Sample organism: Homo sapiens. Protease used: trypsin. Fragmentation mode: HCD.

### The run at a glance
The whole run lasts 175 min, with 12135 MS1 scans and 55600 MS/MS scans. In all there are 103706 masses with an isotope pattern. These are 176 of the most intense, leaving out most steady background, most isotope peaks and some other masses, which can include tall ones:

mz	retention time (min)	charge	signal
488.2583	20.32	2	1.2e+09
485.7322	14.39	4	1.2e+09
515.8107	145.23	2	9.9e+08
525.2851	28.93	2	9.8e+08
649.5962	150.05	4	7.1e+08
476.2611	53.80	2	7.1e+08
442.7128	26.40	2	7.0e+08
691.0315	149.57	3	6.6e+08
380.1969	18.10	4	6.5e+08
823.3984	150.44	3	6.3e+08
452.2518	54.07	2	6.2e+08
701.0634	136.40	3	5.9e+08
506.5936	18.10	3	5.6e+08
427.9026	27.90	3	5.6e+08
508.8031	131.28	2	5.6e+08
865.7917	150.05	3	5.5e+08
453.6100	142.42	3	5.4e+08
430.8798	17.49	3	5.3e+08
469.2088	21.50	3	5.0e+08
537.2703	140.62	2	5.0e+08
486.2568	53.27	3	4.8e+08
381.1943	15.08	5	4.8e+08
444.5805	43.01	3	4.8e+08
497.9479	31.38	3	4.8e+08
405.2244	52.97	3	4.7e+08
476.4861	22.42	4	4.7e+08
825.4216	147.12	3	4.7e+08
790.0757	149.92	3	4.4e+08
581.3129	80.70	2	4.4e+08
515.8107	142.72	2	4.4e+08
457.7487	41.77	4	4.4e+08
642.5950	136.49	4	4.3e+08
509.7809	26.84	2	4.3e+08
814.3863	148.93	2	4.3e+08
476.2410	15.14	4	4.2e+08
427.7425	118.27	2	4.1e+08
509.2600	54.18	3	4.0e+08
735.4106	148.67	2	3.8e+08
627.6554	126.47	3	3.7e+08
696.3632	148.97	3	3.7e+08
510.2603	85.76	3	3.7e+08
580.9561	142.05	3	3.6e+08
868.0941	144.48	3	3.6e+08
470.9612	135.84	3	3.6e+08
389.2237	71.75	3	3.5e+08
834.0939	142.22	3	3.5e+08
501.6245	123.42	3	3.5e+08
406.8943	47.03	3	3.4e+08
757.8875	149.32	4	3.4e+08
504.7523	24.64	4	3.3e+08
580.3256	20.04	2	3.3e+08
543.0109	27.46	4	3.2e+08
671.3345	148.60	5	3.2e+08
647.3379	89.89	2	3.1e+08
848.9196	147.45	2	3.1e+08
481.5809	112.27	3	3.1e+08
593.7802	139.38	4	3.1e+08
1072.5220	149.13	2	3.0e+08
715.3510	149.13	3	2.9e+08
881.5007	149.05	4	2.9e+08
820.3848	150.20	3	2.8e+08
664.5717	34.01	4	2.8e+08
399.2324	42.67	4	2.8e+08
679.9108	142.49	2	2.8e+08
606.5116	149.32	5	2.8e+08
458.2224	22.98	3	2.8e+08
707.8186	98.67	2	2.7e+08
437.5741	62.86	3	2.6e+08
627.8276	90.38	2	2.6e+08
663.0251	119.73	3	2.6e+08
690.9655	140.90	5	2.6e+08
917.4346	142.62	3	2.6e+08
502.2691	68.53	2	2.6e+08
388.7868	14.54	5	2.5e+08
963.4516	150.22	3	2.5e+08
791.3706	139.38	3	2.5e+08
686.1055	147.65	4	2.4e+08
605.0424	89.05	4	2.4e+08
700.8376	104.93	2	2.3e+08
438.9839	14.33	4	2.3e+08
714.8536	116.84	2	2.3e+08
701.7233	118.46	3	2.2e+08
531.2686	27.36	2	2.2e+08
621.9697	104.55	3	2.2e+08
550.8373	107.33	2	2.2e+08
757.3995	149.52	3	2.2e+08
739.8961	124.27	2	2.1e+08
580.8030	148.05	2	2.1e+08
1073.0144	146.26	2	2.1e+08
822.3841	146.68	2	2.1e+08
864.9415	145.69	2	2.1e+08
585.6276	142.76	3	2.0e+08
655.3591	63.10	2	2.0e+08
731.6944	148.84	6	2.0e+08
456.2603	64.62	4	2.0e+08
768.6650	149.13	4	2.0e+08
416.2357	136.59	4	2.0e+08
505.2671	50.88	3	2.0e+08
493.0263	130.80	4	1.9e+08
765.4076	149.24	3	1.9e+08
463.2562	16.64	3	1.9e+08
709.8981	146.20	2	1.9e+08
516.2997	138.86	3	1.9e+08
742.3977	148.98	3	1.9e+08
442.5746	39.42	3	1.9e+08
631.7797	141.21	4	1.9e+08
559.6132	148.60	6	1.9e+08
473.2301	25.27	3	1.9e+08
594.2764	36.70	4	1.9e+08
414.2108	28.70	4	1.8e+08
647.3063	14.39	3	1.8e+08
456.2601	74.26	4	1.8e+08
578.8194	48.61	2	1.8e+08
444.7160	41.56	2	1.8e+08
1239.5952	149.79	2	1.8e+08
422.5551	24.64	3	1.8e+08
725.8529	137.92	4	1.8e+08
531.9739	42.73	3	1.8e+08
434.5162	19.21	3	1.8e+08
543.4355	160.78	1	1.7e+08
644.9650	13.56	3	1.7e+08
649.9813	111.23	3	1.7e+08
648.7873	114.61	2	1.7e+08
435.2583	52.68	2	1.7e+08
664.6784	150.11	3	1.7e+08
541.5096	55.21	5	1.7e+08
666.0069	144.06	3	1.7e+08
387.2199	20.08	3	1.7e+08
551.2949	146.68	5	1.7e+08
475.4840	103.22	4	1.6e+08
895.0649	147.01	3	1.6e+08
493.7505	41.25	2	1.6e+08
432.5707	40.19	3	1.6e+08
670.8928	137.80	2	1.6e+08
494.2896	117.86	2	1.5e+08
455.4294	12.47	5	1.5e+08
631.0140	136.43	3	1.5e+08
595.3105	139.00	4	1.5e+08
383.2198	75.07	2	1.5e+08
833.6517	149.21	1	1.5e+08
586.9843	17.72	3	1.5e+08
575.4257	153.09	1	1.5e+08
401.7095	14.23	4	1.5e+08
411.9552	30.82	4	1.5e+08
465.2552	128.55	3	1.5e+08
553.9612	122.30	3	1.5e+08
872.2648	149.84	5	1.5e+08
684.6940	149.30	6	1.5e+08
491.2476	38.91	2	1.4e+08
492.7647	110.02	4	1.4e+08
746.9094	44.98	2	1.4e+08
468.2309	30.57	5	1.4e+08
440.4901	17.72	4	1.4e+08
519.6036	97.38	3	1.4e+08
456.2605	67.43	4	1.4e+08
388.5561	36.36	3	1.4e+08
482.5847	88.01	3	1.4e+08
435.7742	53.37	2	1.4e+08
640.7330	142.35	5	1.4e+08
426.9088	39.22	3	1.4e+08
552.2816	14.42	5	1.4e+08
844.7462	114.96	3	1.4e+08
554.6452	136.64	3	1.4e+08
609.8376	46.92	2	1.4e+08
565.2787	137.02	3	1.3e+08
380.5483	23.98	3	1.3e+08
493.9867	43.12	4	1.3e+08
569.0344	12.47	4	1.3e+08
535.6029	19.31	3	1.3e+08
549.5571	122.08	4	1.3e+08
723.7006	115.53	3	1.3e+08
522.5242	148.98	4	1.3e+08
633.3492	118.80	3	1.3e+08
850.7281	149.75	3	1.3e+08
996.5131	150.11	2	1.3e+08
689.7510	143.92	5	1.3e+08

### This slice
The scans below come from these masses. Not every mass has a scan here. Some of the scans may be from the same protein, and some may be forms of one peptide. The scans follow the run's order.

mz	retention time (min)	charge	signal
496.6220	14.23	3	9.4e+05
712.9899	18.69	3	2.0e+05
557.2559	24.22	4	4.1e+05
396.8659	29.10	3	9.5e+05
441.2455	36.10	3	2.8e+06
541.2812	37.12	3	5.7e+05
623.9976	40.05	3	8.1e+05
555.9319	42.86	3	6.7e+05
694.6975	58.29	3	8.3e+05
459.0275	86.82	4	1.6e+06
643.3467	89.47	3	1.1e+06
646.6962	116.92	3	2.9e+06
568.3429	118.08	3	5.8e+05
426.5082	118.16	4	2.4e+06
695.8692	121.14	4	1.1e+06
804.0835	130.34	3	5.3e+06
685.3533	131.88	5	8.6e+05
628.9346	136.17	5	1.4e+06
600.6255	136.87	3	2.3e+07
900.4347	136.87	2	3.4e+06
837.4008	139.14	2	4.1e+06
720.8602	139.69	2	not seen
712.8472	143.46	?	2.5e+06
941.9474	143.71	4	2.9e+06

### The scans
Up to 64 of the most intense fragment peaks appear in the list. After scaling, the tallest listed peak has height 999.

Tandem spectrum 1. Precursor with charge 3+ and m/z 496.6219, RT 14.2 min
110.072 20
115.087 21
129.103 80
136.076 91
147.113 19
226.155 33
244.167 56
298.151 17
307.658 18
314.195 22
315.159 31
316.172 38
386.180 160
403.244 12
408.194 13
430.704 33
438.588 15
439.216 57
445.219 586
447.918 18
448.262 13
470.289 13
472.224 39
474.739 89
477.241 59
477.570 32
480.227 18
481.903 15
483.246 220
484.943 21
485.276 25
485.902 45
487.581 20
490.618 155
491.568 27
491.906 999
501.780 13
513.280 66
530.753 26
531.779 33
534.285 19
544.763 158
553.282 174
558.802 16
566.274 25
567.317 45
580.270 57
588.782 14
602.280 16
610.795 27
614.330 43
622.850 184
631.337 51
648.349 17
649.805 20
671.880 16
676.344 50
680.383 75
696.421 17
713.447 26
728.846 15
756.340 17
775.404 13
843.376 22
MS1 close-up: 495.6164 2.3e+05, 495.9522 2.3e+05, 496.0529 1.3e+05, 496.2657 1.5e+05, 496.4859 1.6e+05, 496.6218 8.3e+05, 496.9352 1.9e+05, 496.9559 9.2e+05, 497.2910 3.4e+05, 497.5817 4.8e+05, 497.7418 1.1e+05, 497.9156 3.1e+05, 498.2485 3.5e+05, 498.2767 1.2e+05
Annotation: y1-H2O at 129.103, imm. Y at 136.076, y1 at 147.113, y2-H2O at 226.155, y2 at 244.167, p-H2O+++ at 490.618, b8++ at 501.780, b4 at 513.280, b9++ at 558.802, b10-NH3++ at 614.330, b10++ at 622.850, a5 at 648.349, b5 at 676.344, y6-NH3 at 696.421, y6 at 713.447
Suggested sequence: RELNYVARNKPK
ID confidence: fairly confident, 90%
From: Bis(5'-nucleosyl)-tetraphosphatase [asymmetrical] (NUDT2, P50583)

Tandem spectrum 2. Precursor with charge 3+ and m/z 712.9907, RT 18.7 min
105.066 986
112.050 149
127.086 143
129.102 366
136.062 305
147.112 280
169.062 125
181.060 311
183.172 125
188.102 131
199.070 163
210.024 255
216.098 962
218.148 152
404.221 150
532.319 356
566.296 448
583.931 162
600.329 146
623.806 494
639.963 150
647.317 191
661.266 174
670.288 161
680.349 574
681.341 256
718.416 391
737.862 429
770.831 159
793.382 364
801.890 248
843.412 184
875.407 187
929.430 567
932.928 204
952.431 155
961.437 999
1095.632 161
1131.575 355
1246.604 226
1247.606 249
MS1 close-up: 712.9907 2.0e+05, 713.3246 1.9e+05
Annotation: y1-H2O at 129.102, y1 at 147.112, a2 at 188.102, b2-NH3 at 199.070, b2 at 216.098, y4 at 532.319, y10++ at 566.296, y11++ at 623.806, y12++ at 680.349, y6 at 718.416, y13++ at 737.862, y14-NH3++ at 793.382, y14++ at 801.890, y15-CH4SO++ at 843.412, y15++ at 875.407, y17-CH4SO++ at 929.430, y16++ at 932.928, y17-H2O++ at 952.431, y17++ at 961.437, y10 at 1131.575, y11 at 1246.604, y11 isotope at 1247.606
Suggested sequence: SQGDM[Oxidation]QDLN[Deamidated]GNNQSVTRQK
ID confidence: confident, 99%
From: Signal transducer and activator of transcription 3 (STAT3, P40763)

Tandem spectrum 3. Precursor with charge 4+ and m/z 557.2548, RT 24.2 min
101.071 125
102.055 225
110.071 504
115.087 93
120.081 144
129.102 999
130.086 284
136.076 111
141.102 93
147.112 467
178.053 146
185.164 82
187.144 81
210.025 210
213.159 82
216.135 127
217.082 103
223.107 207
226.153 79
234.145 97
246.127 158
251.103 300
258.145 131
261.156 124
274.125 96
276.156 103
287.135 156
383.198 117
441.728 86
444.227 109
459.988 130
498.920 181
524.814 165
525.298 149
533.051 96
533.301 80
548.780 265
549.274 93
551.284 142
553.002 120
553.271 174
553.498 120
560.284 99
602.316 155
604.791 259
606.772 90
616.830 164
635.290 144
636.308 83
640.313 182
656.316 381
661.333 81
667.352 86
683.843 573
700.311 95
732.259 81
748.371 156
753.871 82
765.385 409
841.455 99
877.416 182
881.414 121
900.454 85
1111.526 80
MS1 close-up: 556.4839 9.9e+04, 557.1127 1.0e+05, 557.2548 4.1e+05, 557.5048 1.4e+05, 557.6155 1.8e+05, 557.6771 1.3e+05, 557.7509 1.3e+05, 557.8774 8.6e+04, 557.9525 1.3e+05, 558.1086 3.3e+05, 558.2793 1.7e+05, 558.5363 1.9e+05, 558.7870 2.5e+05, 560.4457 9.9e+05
Annotation: imm. E at 102.055, imm. H at 110.071, y1-H2O at 129.102, y1-NH3 at 130.086, y1 at 147.112, a2 at 216.135, y2-H2O at 258.145, y2 at 276.156, y13+++ at 498.920, p-NH3++++ at 553.002, y10++ at 604.791, b11++ at 606.772, y5 at 635.290, y11++ at 640.313, b6 at 732.259, y6 at 748.371, y7 at 877.416, y9 at 1111.526
Suggested sequence: KDEEN[Deamidated]DSKAPPHELTEEEK
ID confidence: fairly confident, 90%
From: Cytoplasmic dynein 1 intermediate chain 2 (DYNC1I2, Q13409)

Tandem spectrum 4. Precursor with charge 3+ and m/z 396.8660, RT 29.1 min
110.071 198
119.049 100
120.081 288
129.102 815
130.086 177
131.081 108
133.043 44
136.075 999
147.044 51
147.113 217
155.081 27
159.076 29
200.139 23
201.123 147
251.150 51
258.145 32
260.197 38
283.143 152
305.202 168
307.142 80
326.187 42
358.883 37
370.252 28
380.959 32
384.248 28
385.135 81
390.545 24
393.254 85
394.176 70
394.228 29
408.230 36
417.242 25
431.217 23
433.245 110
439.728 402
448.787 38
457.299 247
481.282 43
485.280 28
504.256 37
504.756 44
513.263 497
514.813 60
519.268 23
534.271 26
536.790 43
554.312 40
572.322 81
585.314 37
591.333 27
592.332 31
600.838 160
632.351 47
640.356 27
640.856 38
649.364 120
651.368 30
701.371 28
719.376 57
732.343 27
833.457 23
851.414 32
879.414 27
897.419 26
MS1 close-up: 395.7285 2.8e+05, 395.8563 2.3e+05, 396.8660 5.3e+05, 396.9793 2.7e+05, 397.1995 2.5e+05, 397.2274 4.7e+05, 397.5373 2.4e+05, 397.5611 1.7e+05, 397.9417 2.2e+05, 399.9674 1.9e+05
Annotation: imm. F at 120.081, y1-H2O at 129.102, y1-NH3 at 130.086, imm. C(cam) at 133.043, imm. Y at 136.075, y1 at 147.113, int(LS) at 201.123, a2 at 283.143, y2 at 307.142, y3 at 394.176, y7-NH3++ at 431.217, y7++ at 439.728, int(SRQL) at 485.280, y8-H2O++ at 504.256, y8-H2O++ isotope at 504.756, y8++ at 513.263, int(FSRQ) at 519.268
Suggested sequence: YFSRQLSC[Carbamidomethyl]K
ID confidence: confident, 99%
From: Kinase suppressor of Ras 2 (KSR2, Q6VAB6)

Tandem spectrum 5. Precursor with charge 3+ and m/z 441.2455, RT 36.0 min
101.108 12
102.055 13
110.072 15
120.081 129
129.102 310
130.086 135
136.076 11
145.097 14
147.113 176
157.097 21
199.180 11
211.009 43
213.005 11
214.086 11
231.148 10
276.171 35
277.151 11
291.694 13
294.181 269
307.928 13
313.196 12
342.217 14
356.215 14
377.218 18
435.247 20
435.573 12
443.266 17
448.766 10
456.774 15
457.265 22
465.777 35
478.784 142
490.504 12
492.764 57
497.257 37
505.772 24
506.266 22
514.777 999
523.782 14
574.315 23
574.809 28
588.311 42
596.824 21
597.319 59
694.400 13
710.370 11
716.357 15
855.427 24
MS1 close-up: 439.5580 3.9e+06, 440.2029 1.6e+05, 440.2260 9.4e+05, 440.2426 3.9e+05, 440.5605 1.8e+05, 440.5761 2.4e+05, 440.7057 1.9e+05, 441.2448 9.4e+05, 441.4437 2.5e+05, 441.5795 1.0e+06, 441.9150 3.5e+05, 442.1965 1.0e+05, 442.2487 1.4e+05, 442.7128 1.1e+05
Annotation: imm. K at 101.108, imm. E at 102.055, imm. F at 120.081, a2 at 129.102, y1-NH3 at 130.086, y1 at 147.113, b2 at 157.097, y2-H2O at 276.171, y2-NH3 at 277.151, b5++ at 291.694, y2 at 294.181, b3 at 313.196, b6++ at 356.215, p-NH3+++ at 435.573, b8++ at 457.265, b9-H2O++ at 505.772, b9-NH3++ at 506.266, b9++ at 514.777, y9-H2O++ at 574.315, y9-NH3++ at 574.809, b10++ at 588.311, b6-NH3 at 694.400
Suggested sequence: GVRIRETTDFK
ID confidence: confident, 99%
From: Filamin-B (FLNB, O75369)

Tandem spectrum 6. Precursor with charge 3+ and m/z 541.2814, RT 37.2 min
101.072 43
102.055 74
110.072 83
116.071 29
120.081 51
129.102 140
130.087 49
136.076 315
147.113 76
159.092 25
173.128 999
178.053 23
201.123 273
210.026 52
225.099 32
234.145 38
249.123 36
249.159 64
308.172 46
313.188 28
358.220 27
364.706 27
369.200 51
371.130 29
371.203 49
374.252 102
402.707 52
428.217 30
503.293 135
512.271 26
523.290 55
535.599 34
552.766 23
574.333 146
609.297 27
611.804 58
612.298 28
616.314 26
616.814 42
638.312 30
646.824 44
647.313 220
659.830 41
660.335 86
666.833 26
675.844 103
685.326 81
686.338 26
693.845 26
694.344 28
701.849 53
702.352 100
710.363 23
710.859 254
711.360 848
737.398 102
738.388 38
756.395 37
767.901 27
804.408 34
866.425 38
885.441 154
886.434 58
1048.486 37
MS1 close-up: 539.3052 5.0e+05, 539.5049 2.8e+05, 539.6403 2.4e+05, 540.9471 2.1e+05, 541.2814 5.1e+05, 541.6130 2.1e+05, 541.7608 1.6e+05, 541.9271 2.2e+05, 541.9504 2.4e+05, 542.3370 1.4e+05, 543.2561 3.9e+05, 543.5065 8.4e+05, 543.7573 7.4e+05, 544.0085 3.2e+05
Annotation: imm. Q at 101.072, imm. E at 102.055, y1-H2O at 129.102, y1-NH3 at 130.087, imm. Y at 136.076, y1 at 147.113, a2 at 173.128, b2 at 201.123, int(LAQ) at 313.188, y6++ at 369.200, y3 at 374.252, y4 at 503.293, y13+++ at 512.271, p-NH3+++ at 535.599, y5 at 574.333, y10++ at 611.804, y11-H2O++ at 666.833, y11++ at 675.844, y12-H2O++ at 702.352, y12++ at 711.360, y6 at 737.398, b7-H2O at 738.388, b7 at 756.395, y13++ at 767.901, y7 at 866.425, b8 at 885.441, b9 at 1048.486
Suggested sequence: SLAQREAEYAEARK
ID confidence: confident, 99%
From: SUZ RNA-binding domain-containing (SZRD1, Q7Z422)

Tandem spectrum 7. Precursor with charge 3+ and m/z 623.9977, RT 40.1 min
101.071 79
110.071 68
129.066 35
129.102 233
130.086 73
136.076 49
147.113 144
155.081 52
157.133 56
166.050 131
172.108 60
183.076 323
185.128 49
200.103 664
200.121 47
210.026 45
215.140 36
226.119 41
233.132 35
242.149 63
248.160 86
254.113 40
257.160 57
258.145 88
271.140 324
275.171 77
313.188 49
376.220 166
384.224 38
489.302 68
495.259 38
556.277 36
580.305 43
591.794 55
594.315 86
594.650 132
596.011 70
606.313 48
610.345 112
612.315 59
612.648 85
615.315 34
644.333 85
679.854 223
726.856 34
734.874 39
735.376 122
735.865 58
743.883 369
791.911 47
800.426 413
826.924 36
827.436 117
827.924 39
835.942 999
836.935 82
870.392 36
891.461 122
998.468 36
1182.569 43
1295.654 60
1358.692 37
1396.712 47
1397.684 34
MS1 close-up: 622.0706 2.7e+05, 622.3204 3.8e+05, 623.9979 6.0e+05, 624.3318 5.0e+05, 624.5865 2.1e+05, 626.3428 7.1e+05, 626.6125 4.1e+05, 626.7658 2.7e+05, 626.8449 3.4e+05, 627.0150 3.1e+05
Annotation: imm. Q at 101.071, y1-H2O at 129.102, y1-NH3 at 130.086, y1 at 147.113, int(AL-CO) at 157.133, a2 at 172.108, b2-NH3 at 183.076, int(AL) at 185.128, b2 at 200.103, int(LT) at 215.140, int(LQ) at 242.149, b3-NH3 at 254.113, y2-H2O at 257.160, y2-NH3 at 258.145, b3 at 271.140, y2 at 275.171, int(QAL) at 313.188, y3 at 376.220, b4 at 384.224, y4 at 489.302, b5-NH3 at 495.259, y9++ at 580.305, y10++ at 644.333, y11++ at 679.854, y12-H2O++ at 734.874, y12-NH3++ at 735.376, y12++ at 743.883, y13-NH3++ at 791.911, y13++ at 800.426, y14-NH3++ at 827.436, y14++ at 835.942, y15-NH3++ at 891.461, y11 at 1358.692
Suggested sequence: AQALQAQQREQELTQK
ID confidence: confident, 99%
From: Serologically defined colon cancer antigen 8 (SDCCAG8, Q86SQ7)

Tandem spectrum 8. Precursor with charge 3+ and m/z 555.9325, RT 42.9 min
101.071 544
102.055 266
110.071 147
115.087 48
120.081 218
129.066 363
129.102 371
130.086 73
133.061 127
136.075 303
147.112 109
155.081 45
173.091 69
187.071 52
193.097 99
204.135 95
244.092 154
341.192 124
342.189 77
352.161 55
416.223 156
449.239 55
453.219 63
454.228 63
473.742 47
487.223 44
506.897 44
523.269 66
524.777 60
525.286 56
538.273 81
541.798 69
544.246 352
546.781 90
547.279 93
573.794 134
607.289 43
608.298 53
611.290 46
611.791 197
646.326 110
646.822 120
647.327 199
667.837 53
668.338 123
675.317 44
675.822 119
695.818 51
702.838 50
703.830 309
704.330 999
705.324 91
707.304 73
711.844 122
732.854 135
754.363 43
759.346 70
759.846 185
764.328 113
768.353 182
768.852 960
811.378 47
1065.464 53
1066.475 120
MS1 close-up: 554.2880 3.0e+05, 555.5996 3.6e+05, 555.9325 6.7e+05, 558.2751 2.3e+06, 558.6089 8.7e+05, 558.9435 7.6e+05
Annotation: imm. Q at 101.071, imm. E at 102.055, imm. F at 120.081, y1-H2O at 129.102, y1-NH3 at 130.086, y1 at 147.112, y2 at 204.135, b2 at 244.092, y9++ at 416.223, y10++ at 473.742, y11++ at 523.269, y12++ at 573.794, y13++ at 647.327, y14-H2O++ at 702.838, y14++ at 711.844
Suggested sequence: DQEFTVDTRGAGGQGK
ID confidence: fairly confident, 90%
From: Filamin-B (FLNB, O75369)

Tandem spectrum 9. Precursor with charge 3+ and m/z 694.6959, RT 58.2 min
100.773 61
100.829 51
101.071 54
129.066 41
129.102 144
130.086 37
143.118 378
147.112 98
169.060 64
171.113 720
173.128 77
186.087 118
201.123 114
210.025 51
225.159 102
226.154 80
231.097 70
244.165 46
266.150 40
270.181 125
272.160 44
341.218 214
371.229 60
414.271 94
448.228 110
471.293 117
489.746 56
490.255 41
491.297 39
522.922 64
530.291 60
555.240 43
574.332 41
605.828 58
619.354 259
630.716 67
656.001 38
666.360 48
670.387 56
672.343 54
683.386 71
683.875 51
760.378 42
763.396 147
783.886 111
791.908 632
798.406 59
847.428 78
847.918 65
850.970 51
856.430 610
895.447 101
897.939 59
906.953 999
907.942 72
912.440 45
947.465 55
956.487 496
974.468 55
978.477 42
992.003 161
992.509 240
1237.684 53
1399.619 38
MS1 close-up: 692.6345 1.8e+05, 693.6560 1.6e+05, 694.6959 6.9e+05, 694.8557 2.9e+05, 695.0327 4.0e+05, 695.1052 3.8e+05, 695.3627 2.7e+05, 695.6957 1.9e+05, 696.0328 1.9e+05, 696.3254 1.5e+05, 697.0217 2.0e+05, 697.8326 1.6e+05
Annotation: imm. Q at 101.071, y1-H2O at 129.102, y1-NH3 at 130.086, a2 at 143.118, y1 at 147.112, b2 at 171.113, int(VT-CO) at 173.128, int(QG) at 186.087, int(VT) at 201.123, int(TE) at 231.097, b3 at 270.181, int(AVT) at 272.160, b4 at 371.229, y4 at 414.271, y5 at 471.293, y12++ at 619.354, y7 at 670.387, y13++ at 683.386, y14++ at 763.396, y15++ at 791.908, y16-H2O++ at 847.428, y16-NH3++ at 847.918, y16++ at 856.430, y17++ at 906.953, y18++ at 956.487, y19++ at 992.003, y19++ isotope at 992.509
Suggested sequence: VAVTEGC[Carbamidomethyl]QPSRVQAQGPGLK
ID confidence: confident, 99%
From: Filamin-B (FLNB, O75369)

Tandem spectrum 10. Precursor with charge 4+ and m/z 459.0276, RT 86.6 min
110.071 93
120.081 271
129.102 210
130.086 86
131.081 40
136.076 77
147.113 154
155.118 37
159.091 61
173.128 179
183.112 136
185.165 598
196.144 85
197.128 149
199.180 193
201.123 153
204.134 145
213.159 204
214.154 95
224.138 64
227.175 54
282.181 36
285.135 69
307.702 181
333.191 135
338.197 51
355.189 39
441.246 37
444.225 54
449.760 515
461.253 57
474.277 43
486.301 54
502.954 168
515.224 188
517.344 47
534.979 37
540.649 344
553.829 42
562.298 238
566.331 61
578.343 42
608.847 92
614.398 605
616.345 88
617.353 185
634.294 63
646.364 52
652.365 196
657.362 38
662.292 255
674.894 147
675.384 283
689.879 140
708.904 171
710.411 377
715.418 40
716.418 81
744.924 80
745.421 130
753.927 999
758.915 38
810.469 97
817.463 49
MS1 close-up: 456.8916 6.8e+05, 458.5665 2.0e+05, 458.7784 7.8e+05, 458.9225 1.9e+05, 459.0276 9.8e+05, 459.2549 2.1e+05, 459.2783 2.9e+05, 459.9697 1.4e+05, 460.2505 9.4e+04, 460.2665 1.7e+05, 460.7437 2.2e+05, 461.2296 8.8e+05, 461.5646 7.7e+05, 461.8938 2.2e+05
Annotation: imm. H at 110.071, y1-H2O at 129.102, y1-NH3 at 130.086, y1 at 147.113, a2 at 185.165, y2 at 204.134, b2 at 213.159, y6++ at 355.189, y13+++ at 502.954, y14+++ at 540.649, y9++ at 553.829, y15+++ at 578.343, y11++ at 674.894, y12++ at 710.411, y13-H2O++ at 744.924, y13-NH3++ at 745.421, y13++ at 753.927, y14++ at 810.469
Suggested sequence: VLLSALERLKHRPDGK selected as M+1
ID confidence: confident, 99%
From: C-1-tetrahydrofolate synthase, cytoplasmic (MTHFD1, P11586)

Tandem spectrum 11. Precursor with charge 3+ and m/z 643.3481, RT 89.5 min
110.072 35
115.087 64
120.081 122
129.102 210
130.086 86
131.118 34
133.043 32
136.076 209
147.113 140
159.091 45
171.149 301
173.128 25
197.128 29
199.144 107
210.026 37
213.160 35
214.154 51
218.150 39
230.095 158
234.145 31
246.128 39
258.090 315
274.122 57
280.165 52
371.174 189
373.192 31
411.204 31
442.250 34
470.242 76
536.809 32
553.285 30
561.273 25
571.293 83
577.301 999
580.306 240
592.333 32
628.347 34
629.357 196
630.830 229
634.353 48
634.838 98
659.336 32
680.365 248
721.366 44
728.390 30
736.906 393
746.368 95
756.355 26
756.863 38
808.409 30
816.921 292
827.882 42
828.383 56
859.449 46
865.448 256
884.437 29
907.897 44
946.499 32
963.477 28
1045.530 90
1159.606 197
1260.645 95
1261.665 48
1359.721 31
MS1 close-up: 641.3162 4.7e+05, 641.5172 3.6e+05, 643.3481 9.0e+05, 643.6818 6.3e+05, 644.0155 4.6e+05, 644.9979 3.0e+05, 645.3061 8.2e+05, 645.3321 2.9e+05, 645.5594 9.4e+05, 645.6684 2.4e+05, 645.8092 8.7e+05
Annotation: y1-H2O at 129.102, y1-NH3 at 130.086, imm. C(cam) at 133.043, y1 at 147.113, a2 at 171.149, int(VP) at 197.128, b2 at 199.144, int(LV) at 213.160, y2 at 218.150, int(PC[Carbamidomethyl]-CO) at 230.095, int(C[Carbamidomethyl]L-CO) at 246.128, int(PC[Carbamidomethyl]) at 258.090, int(C[Carbamidomethyl]L) at 274.122, int(PC[Carbamidomethyl]L) at 371.174, int(C[Carbamidomethyl]LV) at 373.192, int(VPC[Carbamidomethyl]L) at 470.242, int(PC[Carbamidomethyl]LVT) at 571.293, y16+++ at 577.301, y11++ at 580.306, y12++ at 630.830, y13++ at 680.365, y14-NH3++ at 728.390, y14++ at 736.906, y15-NH3++ at 808.409, y15++ at 816.921, y16++ at 865.448, y9 at 963.477, y10-NH3 at 1045.530, y11 at 1159.606, y12 at 1260.645, y13 at 1359.721
Suggested sequence: VVPC[Carbamidomethyl]LVTPVTGRENSTAK
ID confidence: confident, 99%
From: Filamin-B (FLNB, O75369)

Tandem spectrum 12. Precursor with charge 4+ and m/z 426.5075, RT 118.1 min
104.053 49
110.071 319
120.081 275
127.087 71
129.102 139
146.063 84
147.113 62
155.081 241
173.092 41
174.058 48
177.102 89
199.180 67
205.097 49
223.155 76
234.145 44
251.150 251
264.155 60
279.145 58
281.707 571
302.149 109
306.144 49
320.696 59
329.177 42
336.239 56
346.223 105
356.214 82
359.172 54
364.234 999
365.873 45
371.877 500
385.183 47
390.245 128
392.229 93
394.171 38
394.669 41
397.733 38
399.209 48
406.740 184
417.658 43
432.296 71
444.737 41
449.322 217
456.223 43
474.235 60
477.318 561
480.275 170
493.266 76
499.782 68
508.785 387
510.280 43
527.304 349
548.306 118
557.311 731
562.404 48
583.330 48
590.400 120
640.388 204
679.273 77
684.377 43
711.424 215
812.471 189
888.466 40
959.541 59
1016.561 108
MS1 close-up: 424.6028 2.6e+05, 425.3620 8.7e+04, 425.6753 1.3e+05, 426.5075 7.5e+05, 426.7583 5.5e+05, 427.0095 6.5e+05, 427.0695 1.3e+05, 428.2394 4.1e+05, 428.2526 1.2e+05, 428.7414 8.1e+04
Annotation: imm. H at 110.071, imm. F at 120.081, int(PG-CO) at 127.087, y1-H2O at 129.102, y1 at 147.113, int(PG) at 155.081, int(TA) at 173.092, int(GF-CO) at 177.102, a2 at 199.180, int(GF) at 205.097, int(IH-CO) at 223.155, y2 at 234.145, int(IH) at 251.150, y4++ at 264.155, int(PGF) at 302.149, int(GFT) at 306.144, y5++ at 320.696, a3 at 336.239, b3-H2O at 346.223, y6++ at 356.214, b3 at 364.234, y10+++ at 371.877, y3 at 390.245, y7-H2O++ at 397.733, y7++ at 406.740, a4 at 449.322, int(PGFTA) at 474.235, b4 at 477.318, y8++ at 480.275, y9-H2O++ at 499.782, y9++ at 508.785, y4-NH3 at 510.280, y4 at 527.304, y10-H2O++ at 548.306, y10++ at 557.311, a5 at 562.404, b5 at 590.400, y5 at 640.388, y6 at 711.424, y7 at 812.471, y8 at 959.541, y9 at 1016.561
Suggested sequence: LIHLIPGFTALHRSK
ID confidence: confident, 99%
From: Kinase suppressor of Ras 2 (KSR2, Q6VAB6)

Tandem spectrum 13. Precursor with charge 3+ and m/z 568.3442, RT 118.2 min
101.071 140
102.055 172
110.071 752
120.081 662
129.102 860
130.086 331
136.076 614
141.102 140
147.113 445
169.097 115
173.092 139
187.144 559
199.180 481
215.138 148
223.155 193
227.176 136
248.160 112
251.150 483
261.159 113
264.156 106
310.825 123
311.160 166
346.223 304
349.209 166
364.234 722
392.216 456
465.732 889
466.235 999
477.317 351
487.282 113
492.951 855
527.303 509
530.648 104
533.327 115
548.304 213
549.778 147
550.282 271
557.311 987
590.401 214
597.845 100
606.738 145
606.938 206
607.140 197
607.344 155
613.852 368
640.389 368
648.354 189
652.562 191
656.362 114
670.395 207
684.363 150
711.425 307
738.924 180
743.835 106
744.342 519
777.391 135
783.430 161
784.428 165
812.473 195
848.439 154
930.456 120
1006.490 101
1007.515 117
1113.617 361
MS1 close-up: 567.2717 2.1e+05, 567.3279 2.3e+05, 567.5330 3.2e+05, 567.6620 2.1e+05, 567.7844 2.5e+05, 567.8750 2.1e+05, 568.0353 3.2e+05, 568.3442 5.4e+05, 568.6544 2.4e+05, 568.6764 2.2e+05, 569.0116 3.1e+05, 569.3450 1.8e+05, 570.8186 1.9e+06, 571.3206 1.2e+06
The same neutral mass as scan 12, in a different charge state and at about the same time. Shared peaks include scan 12's b5, y1, y4, y4++, y5, y6, y7 and y10++.
Annotation: imm. H at 110.071, imm. F at 120.081, y1-H2O at 129.102, y1-NH3 at 130.086, y1 at 147.113, int(TA) at 173.092, a2 at 199.180, int(IH-CO) at 223.155, b2 at 227.176, int(IH) at 251.150, y4++ at 264.156, b3-H2O at 346.223, b3 at 364.234, b4 at 477.317, y13+++ at 492.951, y4 at 527.303, y14+++ at 530.648, y10-H2O++ at 548.304, y10++ at 557.311, b5 at 590.401, y11++ at 613.852, y5 at 640.389, y12++ at 670.395, y6 at 711.425, y13++ at 738.924, y7 at 812.473, y10 at 1113.617
Suggested sequence: LIHLIPGFTALHRSK
ID confidence: confident, 99%
From: Kinase suppressor of Ras 2 (KSR2, Q6VAB6)

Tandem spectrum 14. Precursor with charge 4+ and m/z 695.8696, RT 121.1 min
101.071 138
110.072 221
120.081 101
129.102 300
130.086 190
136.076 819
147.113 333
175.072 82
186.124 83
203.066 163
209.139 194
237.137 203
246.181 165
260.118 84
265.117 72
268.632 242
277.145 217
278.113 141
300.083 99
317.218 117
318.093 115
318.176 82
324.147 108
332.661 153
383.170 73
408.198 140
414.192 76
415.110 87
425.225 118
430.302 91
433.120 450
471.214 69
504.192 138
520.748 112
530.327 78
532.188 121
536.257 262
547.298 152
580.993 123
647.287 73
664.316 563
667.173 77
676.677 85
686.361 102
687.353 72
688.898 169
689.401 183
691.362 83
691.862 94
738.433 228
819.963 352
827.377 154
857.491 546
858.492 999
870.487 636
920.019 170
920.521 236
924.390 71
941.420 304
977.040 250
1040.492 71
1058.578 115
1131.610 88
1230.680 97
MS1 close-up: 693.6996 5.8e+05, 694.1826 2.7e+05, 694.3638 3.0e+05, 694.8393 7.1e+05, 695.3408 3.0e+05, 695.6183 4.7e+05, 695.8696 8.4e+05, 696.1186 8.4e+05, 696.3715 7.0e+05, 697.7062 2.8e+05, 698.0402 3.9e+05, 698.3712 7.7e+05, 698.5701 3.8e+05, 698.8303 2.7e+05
Annotation: imm. Q at 101.071, imm. H at 110.072, y1-H2O at 129.102, y1-NH3 at 130.086, imm. Y at 136.076, y1 at 147.113, a2 at 209.139, b2 at 237.137, y2 at 246.181, b5-NH3++ at 260.118, int(TY) at 265.117, b5++ at 268.632, int(YN) at 278.113, y3 at 317.218, b6-NH3++ at 324.147, b6++ at 332.661, b4 at 408.198, b7++ at 414.192, y4 at 430.302, b8++ at 471.214, b9++ at 520.748, b5 at 536.257, b6-NH3 at 647.287, b6 at 664.316, y12++ at 688.898, y12++ isotope at 689.401, p-NH3++++ at 691.362, y13++ at 738.433, y14++ at 819.963, b7 at 827.377, y15++ at 870.487, y16++ at 920.019, y16++ isotope at 920.521, b8-NH3 at 924.390, b8 at 941.420, y17++ at 977.040, b9 at 1040.492, y18++ at 1058.578, y10-H2O at 1131.610
Suggested sequence: HVGNQQYNVTYVVKERGDYVLAVK selected as M+1
ID confidence: confident, 99%
From: Filamin-B (FLNB, O75369)

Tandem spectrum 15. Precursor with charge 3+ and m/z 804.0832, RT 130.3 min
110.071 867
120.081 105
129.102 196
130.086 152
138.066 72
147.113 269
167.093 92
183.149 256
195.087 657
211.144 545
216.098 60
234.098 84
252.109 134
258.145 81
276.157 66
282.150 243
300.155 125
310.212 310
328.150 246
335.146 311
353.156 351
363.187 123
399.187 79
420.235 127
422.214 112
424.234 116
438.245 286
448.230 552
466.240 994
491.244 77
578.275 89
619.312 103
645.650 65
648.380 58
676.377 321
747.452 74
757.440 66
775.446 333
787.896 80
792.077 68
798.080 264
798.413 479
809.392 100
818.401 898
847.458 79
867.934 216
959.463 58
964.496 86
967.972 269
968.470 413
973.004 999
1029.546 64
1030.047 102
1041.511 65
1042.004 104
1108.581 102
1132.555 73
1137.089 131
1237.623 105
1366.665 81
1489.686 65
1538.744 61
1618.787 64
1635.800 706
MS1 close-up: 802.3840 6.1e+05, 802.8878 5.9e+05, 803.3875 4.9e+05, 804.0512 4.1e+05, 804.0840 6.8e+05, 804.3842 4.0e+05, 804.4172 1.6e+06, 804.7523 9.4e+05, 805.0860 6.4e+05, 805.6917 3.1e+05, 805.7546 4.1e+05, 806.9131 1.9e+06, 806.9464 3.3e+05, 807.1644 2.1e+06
Annotation: imm. H at 110.071, imm. F at 120.081, y1-H2O at 129.102, y1-NH3 at 130.086, y1 at 147.113, a2 at 167.093, int(IP-CO) at 183.149, b2 at 195.087, int(IP) at 211.144, int(GGT) at 216.098, b3-H2O at 234.098, b3 at 252.109, y2-H2O at 258.145, y2 at 276.157, b6++ at 282.150, int(PIV) at 310.212, b4-H2O at 335.146, b4 at 353.156, y3 at 363.187, int(PTAE) at 399.187, y8++ at 424.234, a5 at 438.245, b5-H2O at 448.230, b5 at 466.240, y5 at 491.244, y6 at 578.275, y11++ at 619.312, a7 at 648.380, b7 at 676.377, a8 at 747.452, b8-H2O at 757.440, b8 at 775.446, p-H2O+++ at 798.080, p-NH3+++ at 798.413, y15-H2O++ at 809.392, y15++ at 818.401, y8 at 847.458, y16++ at 867.934, y18-NH3++ at 964.496, y18++ at 973.004, y19++ at 1029.546, y19++ isotope at 1030.047, y21++ at 1108.581, y22++ at 1137.089, y11 at 1237.623, y12 at 1366.665, y14 at 1538.744, y15 at 1635.800
Suggested sequence: HGGTIPIVPTAEFQDRISGASEK
ID confidence: confident, 99%
From: Glutamate dehydrogenase 1, mitochondrial (GLUD1, P00367)

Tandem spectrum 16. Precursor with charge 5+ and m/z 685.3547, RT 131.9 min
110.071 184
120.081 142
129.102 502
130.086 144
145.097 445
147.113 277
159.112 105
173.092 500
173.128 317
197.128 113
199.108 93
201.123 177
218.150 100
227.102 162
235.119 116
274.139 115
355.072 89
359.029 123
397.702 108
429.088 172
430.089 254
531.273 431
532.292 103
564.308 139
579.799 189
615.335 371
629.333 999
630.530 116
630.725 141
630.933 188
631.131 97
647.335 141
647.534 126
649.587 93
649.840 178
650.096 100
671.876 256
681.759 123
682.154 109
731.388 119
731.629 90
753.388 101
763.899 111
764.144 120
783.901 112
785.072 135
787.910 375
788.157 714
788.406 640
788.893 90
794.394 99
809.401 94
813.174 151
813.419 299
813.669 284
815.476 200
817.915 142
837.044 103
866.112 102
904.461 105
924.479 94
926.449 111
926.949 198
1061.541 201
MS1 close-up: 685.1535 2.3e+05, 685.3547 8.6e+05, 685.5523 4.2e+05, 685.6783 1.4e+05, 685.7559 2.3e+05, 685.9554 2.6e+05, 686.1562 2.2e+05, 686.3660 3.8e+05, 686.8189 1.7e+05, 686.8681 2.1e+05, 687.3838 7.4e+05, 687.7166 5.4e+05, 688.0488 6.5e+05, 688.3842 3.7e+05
Annotation: imm. H at 110.071, y1-H2O at 129.102, y1-NH3 at 130.086, a2 at 145.097, y1 at 147.113, b2 at 173.092, b3 at 274.139, y6++ at 397.702, y9++ at 532.292, y28^5 at 630.530, y28^5 isotope at 630.725, y11++ at 647.335, p-NH3^5 at 681.759, y13++ at 731.388, y21+++ at 785.072, y6 at 794.394, b8-H2O at 809.401
Suggested sequence: TATPEIVDNKDGTVTVRYAPTEVGLHEMHIK selected as M+1
ID confidence: fairly confident, 90%
From: Filamin-B (FLNB, O75369)

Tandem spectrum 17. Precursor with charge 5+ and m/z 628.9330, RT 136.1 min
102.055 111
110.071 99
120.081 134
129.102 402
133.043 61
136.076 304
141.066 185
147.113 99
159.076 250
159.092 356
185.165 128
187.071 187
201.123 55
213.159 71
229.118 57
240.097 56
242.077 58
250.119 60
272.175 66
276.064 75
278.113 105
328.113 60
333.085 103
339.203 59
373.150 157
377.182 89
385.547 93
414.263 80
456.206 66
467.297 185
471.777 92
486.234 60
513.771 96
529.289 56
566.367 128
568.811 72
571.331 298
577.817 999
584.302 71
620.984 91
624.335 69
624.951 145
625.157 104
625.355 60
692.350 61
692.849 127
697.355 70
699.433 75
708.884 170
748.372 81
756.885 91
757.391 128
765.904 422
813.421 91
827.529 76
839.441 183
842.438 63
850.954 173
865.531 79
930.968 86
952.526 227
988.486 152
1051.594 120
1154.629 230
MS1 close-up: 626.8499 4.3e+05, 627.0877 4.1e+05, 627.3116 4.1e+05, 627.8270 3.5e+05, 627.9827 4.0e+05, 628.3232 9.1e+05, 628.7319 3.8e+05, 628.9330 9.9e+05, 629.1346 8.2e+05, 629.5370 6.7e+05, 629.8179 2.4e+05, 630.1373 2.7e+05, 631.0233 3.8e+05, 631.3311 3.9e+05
Annotation: imm. E at 102.055, y1-H2O at 129.102, imm. C(cam) at 133.043, imm. Y at 136.076, y1 at 147.113, a2 at 159.076, imm. W at 159.092, int(IV-CO) at 185.165, b2 at 187.071, int(ID-CO) at 201.123, int(IV) at 213.159, int(ID) at 229.118, int(NY-CO) at 250.119, int(DC[Carbamidomethyl]) at 276.064, int(NY) at 278.113, int(PDD) at 328.113, int(DC[Carbamidomethyl]G) at 333.085, int(PGAI) at 339.203, b3 at 373.150, int(NYV) at 377.182, y10+++ at 385.547, y7++ at 414.263, int(PDDK) at 456.206, y8++ at 471.777, b4 at 486.234, y9++ at 529.289, y10-H2O++ at 568.811, y5 at 571.331, y10++ at 577.817, int(PDDKK) at 584.302, y16+++ at 620.984, y12++ at 708.884, y13-NH3++ at 757.391, y13++ at 765.904, b8 at 839.441, y15-NH3++ at 842.438, y15++ at 850.954, y16++ at 930.968, b9 at 952.526, y17++ at 988.486, b10 at 1051.594, y10 at 1154.629
Suggested sequence: GEWIKPGAIVIDC[Carbamidomethyl]GINYVPDDKKPNGRK selected as M+1
ID confidence: confident, 99%
From: C-1-tetrahydrofolate synthase, cytoplasmic (MTHFD1, P11586)

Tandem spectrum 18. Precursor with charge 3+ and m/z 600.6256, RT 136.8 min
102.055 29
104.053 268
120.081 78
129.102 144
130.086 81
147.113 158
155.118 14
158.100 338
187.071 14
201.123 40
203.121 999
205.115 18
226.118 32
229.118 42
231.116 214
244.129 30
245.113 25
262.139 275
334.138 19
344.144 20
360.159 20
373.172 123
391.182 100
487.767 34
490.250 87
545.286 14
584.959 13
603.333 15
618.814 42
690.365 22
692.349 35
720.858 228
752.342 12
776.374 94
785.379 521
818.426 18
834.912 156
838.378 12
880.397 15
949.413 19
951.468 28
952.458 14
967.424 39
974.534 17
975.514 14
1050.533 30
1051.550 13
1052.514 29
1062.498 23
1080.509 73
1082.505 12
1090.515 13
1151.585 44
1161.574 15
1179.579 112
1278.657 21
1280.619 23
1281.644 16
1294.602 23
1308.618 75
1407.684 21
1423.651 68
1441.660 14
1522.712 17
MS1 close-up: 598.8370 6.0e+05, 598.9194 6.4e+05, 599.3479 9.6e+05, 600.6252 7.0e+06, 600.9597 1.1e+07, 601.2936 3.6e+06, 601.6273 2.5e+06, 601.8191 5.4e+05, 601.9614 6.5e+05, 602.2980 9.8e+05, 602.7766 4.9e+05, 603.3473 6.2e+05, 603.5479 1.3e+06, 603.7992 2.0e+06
Annotation: imm. E at 102.055, imm. M at 104.053, imm. F at 120.081, y1-H2O at 129.102, y1-NH3 at 130.086, y1 at 147.113, int(EG) at 187.071, int(SI) at 201.123, a2 at 203.121, int(VE) at 229.118, b2 at 231.116, y2-H2O at 244.129, y2-NH3 at 245.113, y2 at 262.139, int(EGF) at 334.138, int(VED) at 344.144, b3 at 360.159, y3-H2O at 373.172, y3 at 391.182, y9++ at 487.767, y4 at 490.250, y5 at 603.333, y11++ at 618.814, y6 at 690.365, y12++ at 692.349, y13++ at 720.858, y14-H2O++ at 776.374, y14++ at 785.379, y8 at 818.426, y15++ at 834.912, y9 at 974.534
Suggested sequence: MVEGFFDRGASIVEDK
ID confidence: confident, 99%
From: Glutamate dehydrogenase 1, mitochondrial (GLUD1, P00367) (or a close relative)

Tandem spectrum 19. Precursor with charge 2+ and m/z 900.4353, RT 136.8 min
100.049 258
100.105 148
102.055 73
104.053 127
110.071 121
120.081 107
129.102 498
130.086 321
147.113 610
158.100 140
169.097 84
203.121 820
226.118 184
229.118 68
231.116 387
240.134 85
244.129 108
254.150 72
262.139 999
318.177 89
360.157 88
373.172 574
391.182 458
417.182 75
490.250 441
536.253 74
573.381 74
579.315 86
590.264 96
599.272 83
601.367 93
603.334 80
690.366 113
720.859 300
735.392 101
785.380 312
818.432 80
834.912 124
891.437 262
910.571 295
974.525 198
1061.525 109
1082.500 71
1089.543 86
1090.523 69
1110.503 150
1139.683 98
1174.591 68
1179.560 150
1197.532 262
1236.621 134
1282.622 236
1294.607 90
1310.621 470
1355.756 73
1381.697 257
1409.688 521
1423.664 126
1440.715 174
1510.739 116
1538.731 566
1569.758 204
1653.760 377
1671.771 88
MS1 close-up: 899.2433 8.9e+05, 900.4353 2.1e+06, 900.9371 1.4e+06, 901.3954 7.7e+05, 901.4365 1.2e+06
The same neutral mass as scan 18, at another charge and at about the same time. Recurring here: scan 18's y4, y5, y6, y8, y9, y13++, y14++ and y15++.
Annotation: imm. E at 102.055, imm. M at 104.053, imm. F at 120.081, y1-H2O at 129.102, y1-NH3 at 130.086, y1 at 147.113, a2 at 203.121, int(VE) at 229.118, b2 at 231.116, y2-H2O at 244.129, y2 at 262.139, b3 at 360.157, y3-H2O at 373.172, y3 at 391.182, b4 at 417.182, y4 at 490.250, b11-H2O++ at 590.264, b11++ at 599.272, y5 at 603.334, y6 at 690.366, y13++ at 720.859, y14++ at 785.380, y8 at 818.432, y15++ at 834.912, p-H2O++ at 891.437, y9 at 974.525, y10 at 1089.543, b10 at 1110.503, b11 at 1197.532, y11 at 1236.621, a12 at 1282.622, b12 at 1310.621, a13 at 1381.697, b13 at 1409.688, y13 at 1440.715, a14 at 1510.739, b14 at 1538.731, y14 at 1569.758, b15 at 1653.760
Suggested sequence: MVEGFFDRGASIVEDK
ID confidence: confident, 99%
From: Glutamate dehydrogenase 1, mitochondrial (GLUD1, P00367) (or a close relative)

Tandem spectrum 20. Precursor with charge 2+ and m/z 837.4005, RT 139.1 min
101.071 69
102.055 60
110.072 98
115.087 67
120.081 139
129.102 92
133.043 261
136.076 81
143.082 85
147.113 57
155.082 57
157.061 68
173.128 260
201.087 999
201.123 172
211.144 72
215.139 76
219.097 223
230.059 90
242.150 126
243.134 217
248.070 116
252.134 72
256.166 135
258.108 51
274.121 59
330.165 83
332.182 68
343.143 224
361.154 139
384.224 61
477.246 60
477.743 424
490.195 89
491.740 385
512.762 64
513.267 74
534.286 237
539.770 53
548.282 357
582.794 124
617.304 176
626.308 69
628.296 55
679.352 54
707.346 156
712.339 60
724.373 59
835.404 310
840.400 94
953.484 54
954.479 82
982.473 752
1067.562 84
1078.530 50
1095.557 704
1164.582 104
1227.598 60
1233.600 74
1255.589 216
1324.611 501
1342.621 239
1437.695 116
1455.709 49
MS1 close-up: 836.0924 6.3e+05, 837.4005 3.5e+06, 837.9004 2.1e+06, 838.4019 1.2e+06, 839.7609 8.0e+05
Annotation: imm. Q at 101.071, imm. E at 102.055, imm. H at 110.072, a2 at 115.087, imm. F at 120.081, imm. C(cam) at 133.043, b2 at 143.082, int(SI-CO) at 173.128, y2-H2O at 201.087, int(SI) at 201.123, int(IE-CO) at 215.139, y2 at 219.097, int(C[Carbamidomethyl]S-H2O) at 230.059, int(LQ) at 242.150, int(IE) at 243.134, int(C[Carbamidomethyl]S) at 248.070, b3 at 256.166, int(QE) at 258.108, int(LC[Carbamidomethyl]) at 274.121, int(SIE) at 330.165, y3 at 332.182, int(LC[Carbamidomethyl]S-H2O) at 343.143, int(LC[Carbamidomethyl]S) at 361.154, b4 at 384.224, int(C[Carbamidomethyl]SIE) at 490.195, b9++ at 491.740, b5 at 513.267, b10-NH3++ at 539.770, b10++ at 548.282, b11++ at 628.296, a7 at 679.352, b7 at 707.346, b8 at 835.404, a9 at 954.479, b9 at 982.473, a10 at 1067.562, b10-NH3 at 1078.530, b10 at 1095.557, a11 at 1227.598, b11 at 1255.589, b12-H2O at 1324.611, b12 at 1342.621, b13-H2O at 1437.695, b13 at 1455.709
Suggested sequence: AALQEGHQFLC[Carbamidomethyl]SIEA
ID confidence: confident, 99%
From: Bis(5'-nucleosyl)-tetraphosphatase [asymmetrical] (NUDT2, P50583)

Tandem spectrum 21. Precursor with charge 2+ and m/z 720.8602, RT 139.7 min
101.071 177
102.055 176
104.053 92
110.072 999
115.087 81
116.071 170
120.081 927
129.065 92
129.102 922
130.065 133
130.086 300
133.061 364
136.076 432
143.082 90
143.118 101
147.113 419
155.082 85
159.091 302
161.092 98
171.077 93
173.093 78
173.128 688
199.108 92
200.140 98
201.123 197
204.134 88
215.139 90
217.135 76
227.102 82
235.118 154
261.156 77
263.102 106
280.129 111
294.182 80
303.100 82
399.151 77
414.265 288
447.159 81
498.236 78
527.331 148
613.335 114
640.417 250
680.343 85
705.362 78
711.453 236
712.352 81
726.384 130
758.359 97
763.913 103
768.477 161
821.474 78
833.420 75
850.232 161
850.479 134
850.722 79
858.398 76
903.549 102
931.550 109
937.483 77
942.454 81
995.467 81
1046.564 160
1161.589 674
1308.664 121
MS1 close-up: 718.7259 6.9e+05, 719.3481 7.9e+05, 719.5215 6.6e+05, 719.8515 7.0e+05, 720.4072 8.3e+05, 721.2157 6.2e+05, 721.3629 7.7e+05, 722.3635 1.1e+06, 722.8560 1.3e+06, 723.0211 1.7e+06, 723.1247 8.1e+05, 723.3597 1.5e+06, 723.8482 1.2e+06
Annotation: imm. F at 120.081, y1 at 133.061, imm. Y at 136.076, y2-NH3 at 263.102, y2 at 280.129, b5 at 527.331, b6 at 640.417, b7 at 711.453, p-NH3++ at 712.352, b8 at 768.477, a9 at 903.549, b9 at 931.550, b10 at 1046.564, b11 at 1161.589, b12 at 1308.664
Suggested sequence: SGRLLLAGYDDFN
ID confidence: confident, 99%
From: Guanine nucleotide-binding protein G(I)/G(S)/G(T) subunit beta-1 (GNB1, P62873) (or a close relative)

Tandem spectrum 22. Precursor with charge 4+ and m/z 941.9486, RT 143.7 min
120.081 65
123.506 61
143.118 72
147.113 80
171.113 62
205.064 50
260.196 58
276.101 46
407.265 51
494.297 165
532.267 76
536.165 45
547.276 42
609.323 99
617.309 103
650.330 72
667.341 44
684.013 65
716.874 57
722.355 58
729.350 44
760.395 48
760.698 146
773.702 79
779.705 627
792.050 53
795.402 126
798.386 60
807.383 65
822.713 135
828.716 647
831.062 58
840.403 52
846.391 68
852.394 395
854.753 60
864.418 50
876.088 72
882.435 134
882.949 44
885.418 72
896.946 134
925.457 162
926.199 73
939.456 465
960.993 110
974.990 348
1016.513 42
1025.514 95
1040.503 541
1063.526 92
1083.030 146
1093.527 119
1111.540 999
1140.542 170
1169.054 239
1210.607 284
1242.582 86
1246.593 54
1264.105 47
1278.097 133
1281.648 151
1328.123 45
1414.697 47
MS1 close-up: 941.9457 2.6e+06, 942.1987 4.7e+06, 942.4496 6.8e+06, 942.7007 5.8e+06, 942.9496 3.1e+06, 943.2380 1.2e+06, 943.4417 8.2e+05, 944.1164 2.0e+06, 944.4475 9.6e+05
Annotation: imm. F at 120.081, int(LG-CO) at 143.118, y1 at 147.113, int(LG) at 171.113, int(GM[Oxidation]) at 205.064, y2 at 260.196, int(GM[Oxidation]A) at 276.101, y3 at 407.265, y4 at 494.297, b11++ at 532.267, y5 at 609.323, b18+++ at 617.309, b19+++ at 650.330, b13++ at 667.341, b20+++ at 684.013, b14++ at 716.874, b21+++ at 722.355, b15++ at 760.395, b22+++ at 760.698, b23+++ at 779.705, y6 at 795.402, b24+++ at 828.716, b16++ at 840.403, b25+++ at 852.394, y7-H2O at 864.418, y7 at 882.435, b26+++ at 885.418, b17++ at 896.946, b18++ at 925.457, y8 at 939.456, b19++ at 974.990, b20-H2O++ at 1016.513, b20++ at 1025.514, y9 at 1040.503, b11 at 1063.526, b21++ at 1083.030, y10-H2O at 1093.527, y10 at 1111.540, b22++ at 1140.542, b23++ at 1169.054, y11 at 1210.607, b25++ at 1278.097, y12 at 1281.648
Suggested sequence: ADRAGVLAGHDNRVSC[Carbamidomethyl]LGVTDDGM[Oxidation]AVATGSWDSFLK
ID confidence: confident, 99%
From: Guanine nucleotide-binding protein G(I)/G(S)/G(T) subunit beta-1 (GNB1, P62873)

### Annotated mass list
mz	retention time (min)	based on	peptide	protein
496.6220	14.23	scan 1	RELNYVARNKPK	NUDT2
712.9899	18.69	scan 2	SQGDM[Oxidation]QDLN[Deamidated]GNNQSVTRQK	STAT3
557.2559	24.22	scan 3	KDEEN[Deamidated]DSKAPPHELTEEEK	DYNC1I2
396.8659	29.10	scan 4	YFSRQLSC[Carbamidomethyl]K	KSR2
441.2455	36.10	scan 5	GVRIRETTDFK	FLNB
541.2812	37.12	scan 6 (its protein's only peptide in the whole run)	SLAQREAEYAEARK	SZRD1 (rests on one peptide)
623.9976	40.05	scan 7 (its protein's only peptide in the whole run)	AQALQAQQREQELTQK	SDCCAG8 (rests on one peptide)
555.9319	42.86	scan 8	DQEFTVDTRGAGGQGK	FLNB
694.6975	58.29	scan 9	VAVTEGC[Carbamidomethyl]QPSRVQAQGPGLK	FLNB
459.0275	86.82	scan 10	VLLSALERLKHRPDGK selected as M+1	MTHFD1
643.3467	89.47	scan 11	VVPC[Carbamidomethyl]LVTPVTGRENSTAK	FLNB
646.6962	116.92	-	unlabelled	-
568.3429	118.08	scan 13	LIHLIPGFTALHRSK	KSR2
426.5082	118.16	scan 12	LIHLIPGFTALHRSK	KSR2
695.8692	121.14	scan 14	HVGNQQYNVTYVVKERGDYVLAVK selected as M+1	FLNB
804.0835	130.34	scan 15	HGGTIPIVPTAEFQDRISGASEK	GLUD1
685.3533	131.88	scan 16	TATPEIVDNKDGTVTVRYAPTEVGLHEMHIK selected as M+1	FLNB
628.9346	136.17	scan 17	GEWIKPGAIVIDC[Carbamidomethyl]GINYVPDDKKPNGRK selected as M+1	MTHFD1
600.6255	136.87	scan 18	MVEGFFDRGASIVEDK	GLUD1 (or a close relative)
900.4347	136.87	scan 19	MVEGFFDRGASIVEDK	GLUD1 (or a close relative)
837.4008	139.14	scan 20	AALQEGHQFLC[Carbamidomethyl]SIEA	NUDT2
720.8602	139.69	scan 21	SGRLLLAGYDDFN	GNB1 (or a close relative)
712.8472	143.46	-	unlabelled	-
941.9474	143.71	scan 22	ADRAGVLAGHDNRVSC[Carbamidomethyl]LGVTDDGM[Oxidation]AVATGSWDSFLK	GNB1

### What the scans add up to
- Scans 1 and 20: 2 peptides of Bis(5'-nucleosyl)-tetraphosphatase [asymmetrical] (NUDT2, P50583). These scans cover residues 78-89 and 133-147 of its 147 residues.
- Scans 4, 12 and 13: 2 peptides of Kinase suppressor of Ras 2 (KSR2, Q6VAB6). These scans cover residues 66-74 and 298-312 of its 950 residues.
- Scans 5, 8, 9, 11, 14 and 16: 6 peptides of Filamin-B (FLNB, O75369). These scans cover residues 466-476, 961-976, 988-1005, 1320-1339, 1771-1801 and 2563-2586 of its 2602 residues.
- Scans 10 and 17: 2 peptides of C-1-tetrahydrofolate synthase, cytoplasmic (MTHFD1, P11586). These scans cover residues 224-251 and 355-370 of its 935 residues.
- Scans 15, 18 and 19: 2 peptides of Glutamate dehydrogenase 1, mitochondrial (GLUD1, P00367). These scans cover residues 69-84 and 481-503 of its 558 residues. 1 of the peptides could also come from a close relative.
- Scans 21 and 22: 2 peptides of Guanine nucleotide-binding protein G(I)/G(S)/G(T) subunit beta-1 (GNB1, P62873). These scans cover residues 281-293 and 302-337 of its 340 residues. 1 of the peptides could also come from a close relative.